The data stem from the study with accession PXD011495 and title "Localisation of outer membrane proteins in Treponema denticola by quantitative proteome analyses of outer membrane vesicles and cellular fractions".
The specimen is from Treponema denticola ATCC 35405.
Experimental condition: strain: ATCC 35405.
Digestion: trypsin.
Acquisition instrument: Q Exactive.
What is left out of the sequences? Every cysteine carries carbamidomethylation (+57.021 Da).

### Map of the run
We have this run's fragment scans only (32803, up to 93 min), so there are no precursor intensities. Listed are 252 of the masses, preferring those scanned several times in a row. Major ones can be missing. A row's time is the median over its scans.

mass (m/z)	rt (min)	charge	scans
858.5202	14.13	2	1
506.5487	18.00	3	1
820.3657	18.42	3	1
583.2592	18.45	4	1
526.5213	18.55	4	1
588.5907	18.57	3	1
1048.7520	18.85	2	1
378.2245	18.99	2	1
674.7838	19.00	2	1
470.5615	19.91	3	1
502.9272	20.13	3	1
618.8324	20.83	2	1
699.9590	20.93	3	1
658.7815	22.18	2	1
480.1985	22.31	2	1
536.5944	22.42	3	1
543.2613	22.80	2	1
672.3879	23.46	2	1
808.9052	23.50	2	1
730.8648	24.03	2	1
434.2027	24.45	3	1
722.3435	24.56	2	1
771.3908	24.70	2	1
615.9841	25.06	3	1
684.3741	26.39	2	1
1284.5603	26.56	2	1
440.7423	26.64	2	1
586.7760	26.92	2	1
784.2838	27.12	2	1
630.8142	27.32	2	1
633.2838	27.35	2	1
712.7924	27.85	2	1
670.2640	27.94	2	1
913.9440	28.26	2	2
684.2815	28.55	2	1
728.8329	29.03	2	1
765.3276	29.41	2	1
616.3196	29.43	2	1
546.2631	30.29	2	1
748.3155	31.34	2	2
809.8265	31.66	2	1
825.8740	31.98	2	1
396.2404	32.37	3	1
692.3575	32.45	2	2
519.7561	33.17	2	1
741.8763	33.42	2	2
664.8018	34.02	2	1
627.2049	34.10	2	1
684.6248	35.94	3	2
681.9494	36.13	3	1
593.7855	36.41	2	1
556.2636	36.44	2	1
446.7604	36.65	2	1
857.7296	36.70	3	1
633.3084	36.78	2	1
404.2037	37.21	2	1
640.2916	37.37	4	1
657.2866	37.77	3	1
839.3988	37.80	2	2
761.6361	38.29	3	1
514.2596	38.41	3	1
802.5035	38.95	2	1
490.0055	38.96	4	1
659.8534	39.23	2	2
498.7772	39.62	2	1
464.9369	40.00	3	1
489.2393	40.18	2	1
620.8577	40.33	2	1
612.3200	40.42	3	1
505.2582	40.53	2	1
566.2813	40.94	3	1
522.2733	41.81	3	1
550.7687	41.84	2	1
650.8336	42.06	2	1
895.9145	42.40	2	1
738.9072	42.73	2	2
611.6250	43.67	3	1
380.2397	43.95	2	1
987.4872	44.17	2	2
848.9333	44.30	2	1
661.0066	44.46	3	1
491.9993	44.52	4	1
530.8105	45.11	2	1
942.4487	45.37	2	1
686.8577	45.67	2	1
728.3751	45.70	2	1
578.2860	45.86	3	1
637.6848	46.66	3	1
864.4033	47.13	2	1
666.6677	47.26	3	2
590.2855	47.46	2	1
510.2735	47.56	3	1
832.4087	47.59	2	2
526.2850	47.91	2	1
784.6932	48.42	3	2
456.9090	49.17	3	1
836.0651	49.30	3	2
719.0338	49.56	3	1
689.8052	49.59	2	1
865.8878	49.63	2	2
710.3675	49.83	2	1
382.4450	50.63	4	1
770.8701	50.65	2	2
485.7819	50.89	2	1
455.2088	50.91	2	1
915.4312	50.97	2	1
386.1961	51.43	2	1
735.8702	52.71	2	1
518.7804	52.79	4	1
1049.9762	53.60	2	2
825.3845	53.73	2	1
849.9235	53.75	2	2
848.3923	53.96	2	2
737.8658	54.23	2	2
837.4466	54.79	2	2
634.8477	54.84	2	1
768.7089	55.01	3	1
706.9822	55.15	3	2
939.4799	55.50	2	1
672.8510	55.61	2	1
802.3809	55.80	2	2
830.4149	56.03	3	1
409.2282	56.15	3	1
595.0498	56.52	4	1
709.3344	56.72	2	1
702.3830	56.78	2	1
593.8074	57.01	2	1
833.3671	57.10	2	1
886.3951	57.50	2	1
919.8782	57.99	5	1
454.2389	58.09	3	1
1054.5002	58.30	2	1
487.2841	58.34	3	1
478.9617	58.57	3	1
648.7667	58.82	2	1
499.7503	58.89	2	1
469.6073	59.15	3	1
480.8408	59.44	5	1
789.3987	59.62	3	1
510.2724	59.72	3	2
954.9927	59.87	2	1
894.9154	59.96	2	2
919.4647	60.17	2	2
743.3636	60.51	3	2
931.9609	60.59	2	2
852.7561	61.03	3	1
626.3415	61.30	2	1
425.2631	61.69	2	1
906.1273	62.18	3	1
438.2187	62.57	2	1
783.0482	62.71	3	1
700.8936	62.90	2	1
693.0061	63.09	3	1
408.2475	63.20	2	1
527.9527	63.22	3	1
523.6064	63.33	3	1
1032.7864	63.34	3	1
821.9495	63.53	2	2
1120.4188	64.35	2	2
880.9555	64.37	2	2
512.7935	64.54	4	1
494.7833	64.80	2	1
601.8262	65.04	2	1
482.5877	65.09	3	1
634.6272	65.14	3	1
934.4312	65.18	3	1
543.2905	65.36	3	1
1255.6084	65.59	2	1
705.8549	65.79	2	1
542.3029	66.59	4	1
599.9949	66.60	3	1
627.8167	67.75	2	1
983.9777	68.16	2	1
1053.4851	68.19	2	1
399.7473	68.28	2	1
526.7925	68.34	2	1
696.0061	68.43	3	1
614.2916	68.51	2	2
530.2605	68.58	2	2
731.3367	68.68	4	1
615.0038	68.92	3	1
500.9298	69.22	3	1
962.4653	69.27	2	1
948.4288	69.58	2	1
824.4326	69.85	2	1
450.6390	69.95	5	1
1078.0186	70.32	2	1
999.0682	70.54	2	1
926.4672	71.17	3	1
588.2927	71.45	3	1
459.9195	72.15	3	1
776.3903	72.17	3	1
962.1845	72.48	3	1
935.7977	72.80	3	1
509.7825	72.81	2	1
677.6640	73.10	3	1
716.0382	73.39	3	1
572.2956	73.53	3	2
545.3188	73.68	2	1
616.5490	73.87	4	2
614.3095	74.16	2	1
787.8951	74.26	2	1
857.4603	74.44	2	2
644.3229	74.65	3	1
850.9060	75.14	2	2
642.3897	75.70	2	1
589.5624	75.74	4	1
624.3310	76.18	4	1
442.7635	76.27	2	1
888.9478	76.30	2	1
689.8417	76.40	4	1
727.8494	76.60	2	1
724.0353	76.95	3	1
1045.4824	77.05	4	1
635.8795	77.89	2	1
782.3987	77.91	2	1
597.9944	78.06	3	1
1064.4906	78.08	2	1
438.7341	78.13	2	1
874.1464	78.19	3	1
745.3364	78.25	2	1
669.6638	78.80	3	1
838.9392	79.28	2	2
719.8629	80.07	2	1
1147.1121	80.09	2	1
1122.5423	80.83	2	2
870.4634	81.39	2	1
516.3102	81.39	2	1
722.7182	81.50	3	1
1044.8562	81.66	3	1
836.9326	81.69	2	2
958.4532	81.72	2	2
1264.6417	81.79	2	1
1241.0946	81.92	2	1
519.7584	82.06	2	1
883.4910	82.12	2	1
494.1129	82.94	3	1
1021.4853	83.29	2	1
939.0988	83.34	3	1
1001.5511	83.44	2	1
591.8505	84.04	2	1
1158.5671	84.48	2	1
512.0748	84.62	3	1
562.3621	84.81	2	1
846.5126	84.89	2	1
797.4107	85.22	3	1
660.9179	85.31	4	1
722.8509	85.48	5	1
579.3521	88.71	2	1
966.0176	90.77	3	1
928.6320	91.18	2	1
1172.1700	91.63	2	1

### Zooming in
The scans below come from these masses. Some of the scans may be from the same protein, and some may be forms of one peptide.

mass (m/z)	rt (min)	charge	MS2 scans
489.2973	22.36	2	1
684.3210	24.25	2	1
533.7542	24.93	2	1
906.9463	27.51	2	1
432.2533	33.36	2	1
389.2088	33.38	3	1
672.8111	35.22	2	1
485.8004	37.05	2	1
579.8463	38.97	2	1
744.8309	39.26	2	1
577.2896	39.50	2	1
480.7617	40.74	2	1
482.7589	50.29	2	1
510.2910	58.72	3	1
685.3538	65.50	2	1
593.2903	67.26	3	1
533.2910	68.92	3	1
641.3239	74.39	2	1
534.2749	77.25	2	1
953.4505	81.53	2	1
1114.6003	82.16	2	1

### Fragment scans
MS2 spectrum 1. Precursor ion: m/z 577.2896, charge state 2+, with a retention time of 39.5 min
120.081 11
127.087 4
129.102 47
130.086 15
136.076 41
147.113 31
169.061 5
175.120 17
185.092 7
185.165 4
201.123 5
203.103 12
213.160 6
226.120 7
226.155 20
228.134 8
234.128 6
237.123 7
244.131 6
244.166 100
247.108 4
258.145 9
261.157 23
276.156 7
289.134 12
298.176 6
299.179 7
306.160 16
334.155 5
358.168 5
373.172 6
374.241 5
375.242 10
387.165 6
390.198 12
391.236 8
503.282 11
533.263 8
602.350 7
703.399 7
Leading candidate: EGTYTVLNEK
Posterior probability: 98%
From: Uncharacterized protein (TDE_1014, Q73NY6)
Assigned peaks: y1-H2O 129.10, y1-NH3 130.09, imm(Y) 136.08, y1 147.11, b2-H2O 169.06, y2-H2O 258.15, y2 276.16, y3-NH3 373.17, y3 390.20, y4 503.28, y5 602.35, y6 703.40

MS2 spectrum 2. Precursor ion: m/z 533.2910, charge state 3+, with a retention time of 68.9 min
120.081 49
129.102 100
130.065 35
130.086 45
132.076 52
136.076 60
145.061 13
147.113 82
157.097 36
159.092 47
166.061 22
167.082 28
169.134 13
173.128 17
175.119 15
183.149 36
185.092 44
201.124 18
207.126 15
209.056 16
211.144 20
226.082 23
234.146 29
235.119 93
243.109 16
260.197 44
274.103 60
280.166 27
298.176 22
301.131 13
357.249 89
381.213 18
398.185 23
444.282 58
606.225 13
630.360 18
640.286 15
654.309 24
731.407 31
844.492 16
Leading candidate: unknown

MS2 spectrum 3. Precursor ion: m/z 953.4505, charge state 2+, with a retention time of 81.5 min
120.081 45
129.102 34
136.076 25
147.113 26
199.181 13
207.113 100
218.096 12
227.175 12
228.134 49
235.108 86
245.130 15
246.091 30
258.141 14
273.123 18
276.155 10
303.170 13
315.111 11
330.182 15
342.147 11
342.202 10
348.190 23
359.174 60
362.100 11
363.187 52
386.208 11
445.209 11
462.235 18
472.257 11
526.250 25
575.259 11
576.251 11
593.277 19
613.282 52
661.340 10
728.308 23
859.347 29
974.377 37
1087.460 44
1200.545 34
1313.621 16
Leading candidate: SFINMLILDMDSYSEK
Posterior probability: 99%
From: HicB-like antitoxin of toxin-antitoxin system domain-containing protein (TDE_1837, Q73LM5)
Assigned peaks: imm(F) 120.08, y1-H2O 129.10, imm(Y) 136.08, y1 147.11, internal LI-CO 199.18, a2 207.11, internal NM-CO 218.10, internal LI 227.18, internal IN 228.13, b2 235.11, internal ML 245.13, internal NM 246.09, y2-H2O 258.14, y2 276.16, b3-H2O 330.18, internal ILD 342.20, b3 348.19, internal INM 359.17, internal DMD 362.10, y3 363.19, b4-NH3 445.21, b4 462.24, internal INML 472.26, y4 526.25, b5-H2O 575.26, b5-NH3 576.25, b5 593.28, y5 613.28, y6 728.31, y7 859.35, y8 974.38, y9 1087.46, y10 1200.55, y11 1313.62

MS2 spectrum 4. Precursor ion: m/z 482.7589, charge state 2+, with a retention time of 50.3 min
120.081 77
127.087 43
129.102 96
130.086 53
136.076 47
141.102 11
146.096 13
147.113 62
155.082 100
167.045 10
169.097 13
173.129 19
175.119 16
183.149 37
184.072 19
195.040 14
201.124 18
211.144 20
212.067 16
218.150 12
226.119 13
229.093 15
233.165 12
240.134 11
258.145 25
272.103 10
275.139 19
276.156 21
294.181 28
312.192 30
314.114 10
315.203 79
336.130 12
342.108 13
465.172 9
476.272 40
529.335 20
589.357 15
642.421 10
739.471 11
Leading candidate: NNFISLEK
Posterior probability: 90%
From: CRISPR-associated endonuclease Cas9 (cas9, Q73QW6)
Assigned peaks: imm(F) 120.08, y1-H2O 129.10, y1-NH3 130.09, y1 147.11, b2-NH3 212.07, b2 229.09, y2-H2O 258.15, y2 276.16, y4 476.27, y5 589.36

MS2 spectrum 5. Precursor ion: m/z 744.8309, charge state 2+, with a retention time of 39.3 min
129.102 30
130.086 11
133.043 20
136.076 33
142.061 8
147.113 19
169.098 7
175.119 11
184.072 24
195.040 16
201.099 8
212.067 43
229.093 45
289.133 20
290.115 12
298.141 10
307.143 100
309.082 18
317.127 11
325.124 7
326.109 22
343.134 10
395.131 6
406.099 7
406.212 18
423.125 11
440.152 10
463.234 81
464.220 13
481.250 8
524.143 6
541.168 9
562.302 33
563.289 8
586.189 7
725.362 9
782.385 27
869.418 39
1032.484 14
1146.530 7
Leading candidate: NNNNYSGYVGVCK
Posterior probability: 99%
From: CRISPR-associated endonuclease Cas9 (cas9, Q73QW6)
Assigned peaks: y1-H2O 129.10, y1-NH3 130.09, imm(C(cam)) 133.04, imm(Y) 136.08, y1 147.11, a2 201.10, b2-NH3 212.07, b2 229.09, y2-H2O 289.13, y2-NH3 290.12, y2 307.14, internal GVC 317.13, b3-H2O 325.12, b3-NH3 326.11, b3 343.13, y3 406.21, b4-NH3 440.15, y4 463.23, y5 562.30, y6 725.36, y7 782.39, y8 869.42, y9 1032.48, y10 1146.53

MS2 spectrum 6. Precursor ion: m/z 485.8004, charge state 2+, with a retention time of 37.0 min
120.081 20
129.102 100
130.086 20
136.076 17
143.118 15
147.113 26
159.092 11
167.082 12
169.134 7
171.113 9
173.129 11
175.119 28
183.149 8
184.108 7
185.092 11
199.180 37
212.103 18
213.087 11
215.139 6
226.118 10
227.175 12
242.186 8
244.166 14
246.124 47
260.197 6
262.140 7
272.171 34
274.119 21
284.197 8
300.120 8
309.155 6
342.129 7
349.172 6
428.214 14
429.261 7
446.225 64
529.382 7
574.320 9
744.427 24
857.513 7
Leading candidate: ILGLKPSDK
Posterior probability: 99%
From: CRISPR-associated endonuclease Cas9 (cas9, Q73QW6)
Assigned peaks: y1-H2O 129.10, y1-NH3 130.09, y1 147.11, a2 199.18, b2 227.18, y2 262.14, b3 284.20, internal PSD 300.12, y3 349.17, y4-H2O 428.21, y8++ 429.26, y4 446.23, y5 574.32, y7 744.43, y8 857.51

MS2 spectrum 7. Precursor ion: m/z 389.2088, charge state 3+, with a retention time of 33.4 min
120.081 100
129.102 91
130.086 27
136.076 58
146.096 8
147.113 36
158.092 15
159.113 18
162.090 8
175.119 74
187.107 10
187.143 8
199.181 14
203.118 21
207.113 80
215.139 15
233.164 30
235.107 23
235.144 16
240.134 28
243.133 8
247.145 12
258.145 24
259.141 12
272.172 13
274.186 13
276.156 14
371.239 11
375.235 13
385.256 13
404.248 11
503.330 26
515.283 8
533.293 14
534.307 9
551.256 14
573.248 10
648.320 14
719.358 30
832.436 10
Leading candidate: VSFIADEKEK
Posterior probability: 99%
From: Uncharacterized protein (TDE_1014, Q73NY6)
Assigned peaks: imm(F) 120.08, y1-H2O 129.10, y1-NH3 130.09, y1 147.11, a2 159.11, b2 187.11, y2-H2O 258.15, y2 276.16, y3 404.25, y4-H2O 515.28, y4 533.29, y5 648.32, y6 719.36, y7 832.44

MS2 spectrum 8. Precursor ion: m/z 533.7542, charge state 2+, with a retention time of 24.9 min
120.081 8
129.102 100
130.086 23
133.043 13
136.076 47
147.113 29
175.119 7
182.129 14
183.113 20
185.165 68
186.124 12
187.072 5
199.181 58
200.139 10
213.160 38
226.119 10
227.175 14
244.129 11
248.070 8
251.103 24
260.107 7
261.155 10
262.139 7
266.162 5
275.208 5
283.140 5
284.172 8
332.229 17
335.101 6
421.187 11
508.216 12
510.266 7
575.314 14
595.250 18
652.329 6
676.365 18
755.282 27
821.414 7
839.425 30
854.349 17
Leading candidate: VLVCSSCNK
Posterior probability: 99%
From: CRISPR-associated endonuclease Cas9 (cas9, Q73QW6)
Assigned peaks: y1-H2O 129.10, y1-NH3 130.09, imm(C(cam)) 133.04, y1 147.11, a2 185.17, b2 213.16, y2-NH3 244.13, y2 261.16, internal CSS 335.10, y3 421.19, y4 508.22, y5 595.25, y6 755.28, y7 854.35
Further peaks fit a co-eluting peptide: IIYTGADGKK, charge 2, m/z 533.30; its peaks: b2 227.18, y2 275.21, y3 332.23, y6 575.31, y7 676.37, y8 839.43

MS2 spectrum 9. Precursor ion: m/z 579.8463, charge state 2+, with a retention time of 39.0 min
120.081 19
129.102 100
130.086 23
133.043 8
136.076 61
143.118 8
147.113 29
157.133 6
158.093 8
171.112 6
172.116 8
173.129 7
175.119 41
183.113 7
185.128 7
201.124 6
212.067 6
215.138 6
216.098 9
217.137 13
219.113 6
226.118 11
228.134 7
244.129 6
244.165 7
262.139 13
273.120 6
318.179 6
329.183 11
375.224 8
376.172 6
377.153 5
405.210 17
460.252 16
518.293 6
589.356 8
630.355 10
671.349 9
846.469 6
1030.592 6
Leading candidate: KAITNLISGNK
Posterior probability: 99%
From: CRISPR-associated endonuclease Cas9 (cas9, Q73QW6)
Assigned peaks: y1-H2O 129.10, y1-NH3 130.09, y1 147.11, b2-NH3 183.11, y2-NH3 244.13, y3 318.18, y4 405.21, y5 518.29, y8 846.47, y10 1030.59

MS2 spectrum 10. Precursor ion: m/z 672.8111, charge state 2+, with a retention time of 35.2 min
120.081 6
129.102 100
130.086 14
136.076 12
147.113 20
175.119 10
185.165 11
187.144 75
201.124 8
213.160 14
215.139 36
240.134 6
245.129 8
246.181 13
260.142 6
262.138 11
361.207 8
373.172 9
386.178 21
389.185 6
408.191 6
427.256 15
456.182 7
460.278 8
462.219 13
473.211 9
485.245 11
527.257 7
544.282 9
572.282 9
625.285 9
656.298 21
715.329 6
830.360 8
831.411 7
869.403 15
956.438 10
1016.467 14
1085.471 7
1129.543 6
Leading candidate: MKESPFYAEDK
Posterior probability: 99%
From: CRISPR-associated endonuclease Cas9 (cas9, Q73QW6)
Assigned peaks: imm(F) 120.08, y1-H2O 129.10, y1-NH3 130.09, imm(Y) 136.08, y1 147.11, b2 260.14, y2 262.14, y3-H2O 373.17, b3 389.19, internal PFY 408.19, y4 462.22, y5 625.29, y7 869.40, y8 956.44, y9 1085.47

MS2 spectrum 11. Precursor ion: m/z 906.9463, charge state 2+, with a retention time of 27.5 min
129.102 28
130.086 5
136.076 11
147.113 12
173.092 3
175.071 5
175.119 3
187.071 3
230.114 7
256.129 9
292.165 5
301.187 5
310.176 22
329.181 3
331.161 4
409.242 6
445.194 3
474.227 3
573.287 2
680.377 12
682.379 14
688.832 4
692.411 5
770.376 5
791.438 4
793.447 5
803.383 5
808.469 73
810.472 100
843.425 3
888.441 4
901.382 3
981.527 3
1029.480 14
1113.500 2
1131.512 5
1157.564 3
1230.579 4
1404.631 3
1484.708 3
Leading candidate: TAGVYYKPEPCRNEK selected as M+1
Posterior probability: 99%
From: Uncharacterized protein (TDE_1014, Q73NY6)
Assigned peaks: y1-H2O 129.10, y1-NH3 130.09, imm(Y) 136.08, y1 147.11, b2 173.09, b3 230.11, a4 301.19, b4 329.18, y6 803.38, y8 1029.48, y9 1157.56

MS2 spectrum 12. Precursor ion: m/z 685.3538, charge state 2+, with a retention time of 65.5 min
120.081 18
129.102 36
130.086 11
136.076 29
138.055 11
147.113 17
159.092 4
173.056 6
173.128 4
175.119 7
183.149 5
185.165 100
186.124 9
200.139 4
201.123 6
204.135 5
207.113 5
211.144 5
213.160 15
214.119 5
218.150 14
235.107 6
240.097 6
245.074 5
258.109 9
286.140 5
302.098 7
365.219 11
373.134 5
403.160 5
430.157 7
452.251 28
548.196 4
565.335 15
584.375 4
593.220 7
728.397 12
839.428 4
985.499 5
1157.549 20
Leading candidate: VIGDEQYLSFAK
Posterior probability: 99%
From: CRISPR-associated endonuclease Cas9 (cas9, Q73QW6)
Assigned peaks: imm(F) 120.08, y1-H2O 129.10, y1-NH3 130.09, imm(Y) 136.08, y1 147.11, internal GD 173.06, a2 185.17, y2-H2O 200.14, y2-NH3 201.12, internal SF-CO 207.11, b2 213.16, y2 218.15, internal SF 235.11, internal EQ-H2O 240.10, internal EQ 258.11, internal IGD 286.14, internal GDE 302.10, y3 365.22, internal DEQ 373.13, internal GDEQ 430.16, y4 452.25, y5 565.34, y6 728.40, y7-NH3 839.43, y8 985.50, y10 1157.55

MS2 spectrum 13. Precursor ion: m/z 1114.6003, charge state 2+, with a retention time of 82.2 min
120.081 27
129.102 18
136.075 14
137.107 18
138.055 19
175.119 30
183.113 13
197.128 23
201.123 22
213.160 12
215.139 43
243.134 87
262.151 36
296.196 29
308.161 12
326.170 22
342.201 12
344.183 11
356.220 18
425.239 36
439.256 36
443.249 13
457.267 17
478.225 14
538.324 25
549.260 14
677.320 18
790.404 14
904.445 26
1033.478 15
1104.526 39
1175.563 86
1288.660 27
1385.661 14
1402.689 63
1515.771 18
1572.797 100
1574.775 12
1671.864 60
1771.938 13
Leading candidate: no confident match

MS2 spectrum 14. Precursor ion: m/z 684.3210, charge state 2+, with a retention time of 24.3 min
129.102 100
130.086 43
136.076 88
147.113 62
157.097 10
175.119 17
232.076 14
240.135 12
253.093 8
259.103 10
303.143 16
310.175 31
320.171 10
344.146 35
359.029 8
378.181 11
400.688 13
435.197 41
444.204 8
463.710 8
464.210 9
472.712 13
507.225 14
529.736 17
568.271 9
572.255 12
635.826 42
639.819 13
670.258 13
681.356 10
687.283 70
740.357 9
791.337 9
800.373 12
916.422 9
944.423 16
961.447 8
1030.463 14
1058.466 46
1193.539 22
Leading candidate: YRDHDLSGNYK
Posterior probability: 99%
From: Addiction module toxin, RelE/StbE family (TDE_0505, Q73QD8)
Assigned peaks: y1-H2O 129.10, y1-NH3 130.09, imm(Y) 136.08, y1 147.11, internal DH 253.09, internal SGN 259.10, b2-NH3 303.14, y2 310.18, b2 320.17, b5++ 344.15, b6++ 400.69, b3 435.20, b7++ 444.20, b8-H2O++ 463.71, y4-NH3 464.21, b8++ 472.71, b9++ 529.74, y5 568.27, b4 572.26, b5-NH3 670.26, y6 681.36, b5 687.28, b6 800.37, y8-NH3 916.42, b8 944.42, y9-H2O 1030.46, b9 1058.47

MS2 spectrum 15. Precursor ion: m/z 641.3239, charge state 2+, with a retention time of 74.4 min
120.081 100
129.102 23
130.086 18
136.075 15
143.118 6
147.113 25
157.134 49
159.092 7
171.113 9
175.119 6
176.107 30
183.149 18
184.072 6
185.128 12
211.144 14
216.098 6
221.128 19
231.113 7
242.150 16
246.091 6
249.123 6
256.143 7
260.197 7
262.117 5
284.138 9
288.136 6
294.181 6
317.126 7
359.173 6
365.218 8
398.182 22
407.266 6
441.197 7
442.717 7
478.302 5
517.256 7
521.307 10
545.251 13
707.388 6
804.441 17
Leading candidate: FTNNPWNFIK selected as M+1
Posterior probability: 95%
From: CRISPR-associated endonuclease Cas9 (cas9, Q73QW6)
Assigned peaks: imm(F) 120.08, y1-H2O 129.10, y1-NH3 130.09, y1 147.11, imm(W) 159.09, internal TN 216.10, a2 221.13, b2-H2O 231.11, b2 249.12, internal PW-CO 256.14, y2 260.20, internal NF 262.12, internal PW 284.14, internal NPW 398.18, y3 407.27, y4 521.31, internal PWNF 545.25, y5 707.39, y6 804.44

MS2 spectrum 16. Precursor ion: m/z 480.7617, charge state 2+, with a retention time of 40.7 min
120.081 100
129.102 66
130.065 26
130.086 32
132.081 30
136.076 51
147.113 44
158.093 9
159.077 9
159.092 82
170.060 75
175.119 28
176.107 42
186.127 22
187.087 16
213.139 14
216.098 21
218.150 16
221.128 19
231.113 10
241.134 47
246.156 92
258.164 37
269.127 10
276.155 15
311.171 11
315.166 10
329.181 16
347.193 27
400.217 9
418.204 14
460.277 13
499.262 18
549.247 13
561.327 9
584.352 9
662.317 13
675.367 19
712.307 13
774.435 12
Leading candidate: WVNTLAEK
Posterior probability: 99%
From: HicB-like antitoxin of toxin-antitoxin system domain-containing protein (TDE_1837, Q73LM5)
Assigned peaks: y1-H2O 129.10, y1-NH3 130.09, y1 147.11, imm(W) 159.09, y2 276.16, internal VNT 315.17, y3-H2O 329.18, y3 347.19, internal NTLA 400.22, y4 460.28, y5 561.33, y6 675.37, y7 774.44

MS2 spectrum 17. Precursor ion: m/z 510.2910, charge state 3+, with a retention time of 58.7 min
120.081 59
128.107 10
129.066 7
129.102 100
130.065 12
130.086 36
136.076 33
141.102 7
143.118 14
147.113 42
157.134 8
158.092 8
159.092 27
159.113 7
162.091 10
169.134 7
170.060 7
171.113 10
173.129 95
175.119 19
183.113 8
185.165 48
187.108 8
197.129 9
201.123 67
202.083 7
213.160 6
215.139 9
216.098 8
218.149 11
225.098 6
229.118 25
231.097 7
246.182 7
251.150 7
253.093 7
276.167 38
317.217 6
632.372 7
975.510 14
Leading candidate: VIDLLSNGEKLEAK
Posterior probability: 90%
From: Addiction module toxin, RelE/StbE family (TDE_0505, Q73QD8)
Assigned peaks: y1-H2O 129.10, y1-NH3 130.09, y1 147.11, a2 185.17, y2-NH3 201.12, b2 213.16, y2 218.15, y9 975.51

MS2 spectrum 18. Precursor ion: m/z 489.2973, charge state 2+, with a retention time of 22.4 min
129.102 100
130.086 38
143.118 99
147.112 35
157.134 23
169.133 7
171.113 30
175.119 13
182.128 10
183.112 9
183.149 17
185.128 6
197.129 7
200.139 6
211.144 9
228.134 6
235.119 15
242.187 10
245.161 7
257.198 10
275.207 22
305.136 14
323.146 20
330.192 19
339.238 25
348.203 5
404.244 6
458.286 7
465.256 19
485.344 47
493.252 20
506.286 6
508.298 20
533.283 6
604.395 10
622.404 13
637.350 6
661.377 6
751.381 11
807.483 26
Leading candidate: GLGQHPLKK
Posterior probability: 99%
From: CRISPR-associated endonuclease Cas9 (cas9, Q73QW6)
Assigned peaks: y1-H2O 129.10, y1-NH3 130.09, a2 143.12, y1 147.11, b2 171.11, internal PL-CO 183.15, a3 200.14, internal PL 211.14, b3 228.13, internal HP 235.12, internal LK 242.19, y2-H2O 257.20, y2 275.21, internal GQH 323.15, internal PLK 339.24, internal HPL 348.20, y7++ 404.24, a5 465.26, y4 485.34, b5 493.25, y5 622.40, y7 807.48

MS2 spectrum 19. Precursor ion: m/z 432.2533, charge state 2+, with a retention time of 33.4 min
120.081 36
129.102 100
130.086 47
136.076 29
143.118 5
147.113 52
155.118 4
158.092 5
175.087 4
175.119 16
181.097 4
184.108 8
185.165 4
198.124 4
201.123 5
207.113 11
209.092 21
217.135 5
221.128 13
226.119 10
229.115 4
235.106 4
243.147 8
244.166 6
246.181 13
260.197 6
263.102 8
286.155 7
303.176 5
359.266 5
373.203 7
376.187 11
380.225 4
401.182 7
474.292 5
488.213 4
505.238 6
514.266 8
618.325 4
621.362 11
Leading candidate: NKFDIVK
Posterior probability: 99%
From: CRISPR-associated endonuclease Cas9 (cas9, Q73QW6)
Assigned peaks: imm(F) 120.08, y1-H2O 129.10, y1-NH3 130.09, y1 147.11, b2-NH3 226.12, b2 243.15, y2 246.18, y3 359.27, internal FDI 376.19, y4 474.29, b4-NH3 488.21, b4 505.24, b5 618.33, y5 621.36

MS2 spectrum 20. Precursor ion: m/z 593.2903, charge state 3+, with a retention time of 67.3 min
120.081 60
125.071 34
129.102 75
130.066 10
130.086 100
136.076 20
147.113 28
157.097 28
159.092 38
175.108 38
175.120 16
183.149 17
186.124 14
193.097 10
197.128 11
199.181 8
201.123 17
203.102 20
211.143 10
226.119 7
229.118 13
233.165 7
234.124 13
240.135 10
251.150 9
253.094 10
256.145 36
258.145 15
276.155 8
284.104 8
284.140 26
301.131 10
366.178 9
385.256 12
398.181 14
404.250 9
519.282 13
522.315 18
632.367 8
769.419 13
Leading candidate: TTPWNFFDHIDKEK
Posterior probability: 99%
From: CRISPR-associated endonuclease Cas9 (cas9, Q73QW6)
Assigned peaks: imm(F) 120.08, y1-H2O 129.10, y2-NH3++ 130.07, y1-NH3 130.09, y1 147.11, imm(W) 159.09, a2 175.11, internal ID-CO 201.12, b2 203.10, internal ID 229.12, internal HI 251.15, internal DH 253.09, internal PW-CO 256.15, y2-H2O 258.15, y2 276.16, internal PW 284.14, internal WN 301.13, internal DHI 366.18, internal PWN 398.18, y3 404.25, y4 519.28, y5 632.37, y6 769.42

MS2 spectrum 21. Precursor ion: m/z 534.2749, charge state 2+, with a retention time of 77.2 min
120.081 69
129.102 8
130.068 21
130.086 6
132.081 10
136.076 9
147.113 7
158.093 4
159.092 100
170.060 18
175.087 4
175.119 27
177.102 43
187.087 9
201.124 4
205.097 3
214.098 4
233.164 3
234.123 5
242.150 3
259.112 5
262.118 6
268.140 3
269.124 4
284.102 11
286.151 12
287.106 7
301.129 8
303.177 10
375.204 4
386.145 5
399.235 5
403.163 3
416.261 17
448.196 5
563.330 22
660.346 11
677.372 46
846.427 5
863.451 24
Leading candidate: GFWNFLQR
Posterior probability: 99%
From: CRISPR-associated endonuclease Cas9 (cas9, Q73QW6)
Assigned peaks: imm(F) 120.08, y1-NH3 158.09, imm(W) 159.09, y1 175.12, a2 177.10, b2-H2O 187.09, b2 205.10, internal NF-CO 234.12, internal LQ 242.15, internal NF 262.12, y2-NH3 286.15, internal WN 301.13, y2 303.18, internal NFL 375.20, y3-NH3 399.24, y3 416.26, internal FWN 448.20, y4 563.33, y5-NH3 660.35, y5 677.37, y6-NH3 846.43, y6 863.45

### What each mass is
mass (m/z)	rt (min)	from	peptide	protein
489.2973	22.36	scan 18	GLGQHPLKK	cas9
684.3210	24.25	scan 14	YRDHDLSGNYK	Addiction module toxin, RelE/StbE family (Q73QD8)
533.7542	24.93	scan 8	VLVCSSCNK	cas9
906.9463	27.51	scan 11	TAGVYYKPEPCRNEK selected as M+1	Uncharacterized protein (Q73NY6)
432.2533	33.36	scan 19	NKFDIVK	cas9
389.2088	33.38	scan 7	VSFIADEKEK	Uncharacterized protein (Q73NY6)
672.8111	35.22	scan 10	MKESPFYAEDK	cas9
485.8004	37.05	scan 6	ILGLKPSDK	cas9
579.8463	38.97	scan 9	KAITNLISGNK	cas9
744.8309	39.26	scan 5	NNNNYSGYVGVCK	cas9
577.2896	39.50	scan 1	EGTYTVLNEK	Uncharacterized protein (Q73NY6)
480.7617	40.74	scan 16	WVNTLAEK	HicB-like antitoxin of toxin-antitoxin system domain-containing protein (Q73LM5)
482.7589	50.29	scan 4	NNFISLEK	cas9
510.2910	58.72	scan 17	VIDLLSNGEKLEAK	Addiction module toxin, RelE/StbE family (Q73QD8)
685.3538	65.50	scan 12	VIGDEQYLSFAK	cas9
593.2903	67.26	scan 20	TTPWNFFDHIDKEK	cas9
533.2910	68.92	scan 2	no label	-
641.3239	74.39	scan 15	FTNNPWNFIK selected as M+1	cas9
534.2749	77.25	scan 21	GFWNFLQR	cas9
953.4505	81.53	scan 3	SFINMLILDMDSYSEK	HicB-like antitoxin of toxin-antitoxin system domain-containing protein (Q73LM5)
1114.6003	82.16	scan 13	no label	-

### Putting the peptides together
- Scans 1, 7 and 11: 3 peptides of Uncharacterized protein (TDE_1014, Q73NY6). These scans cover residues 130-154 and 285-294 of its 365 residues.
- Scans 3 and 16: 2 peptides of HicB-like antitoxin of toxin-antitoxin system domain-containing protein (TDE_1837, Q73LM5). These scans cover residues 76-91 and 106-113 of its 134 residues.
- Scans 4, 5, 6, 8, 9, 10, 12, 15, 18, 19, 20 and 21: 12 peptides of CRISPR-associated endonuclease Cas9 (cas9, Q73QW6). These scans cover residues 92-102, 220-228, 231-241, 301-312, 350-362, 497-510, 895-903, 921-936, 995-1001, 1028-1037 and 1107-1115 of its 1395 residues.
- Scans 14 and 17: 2 peptides of Addiction module toxin, RelE/StbE family (TDE_0505, Q73QD8). These scans cover residues 31-55 of its 93 residues.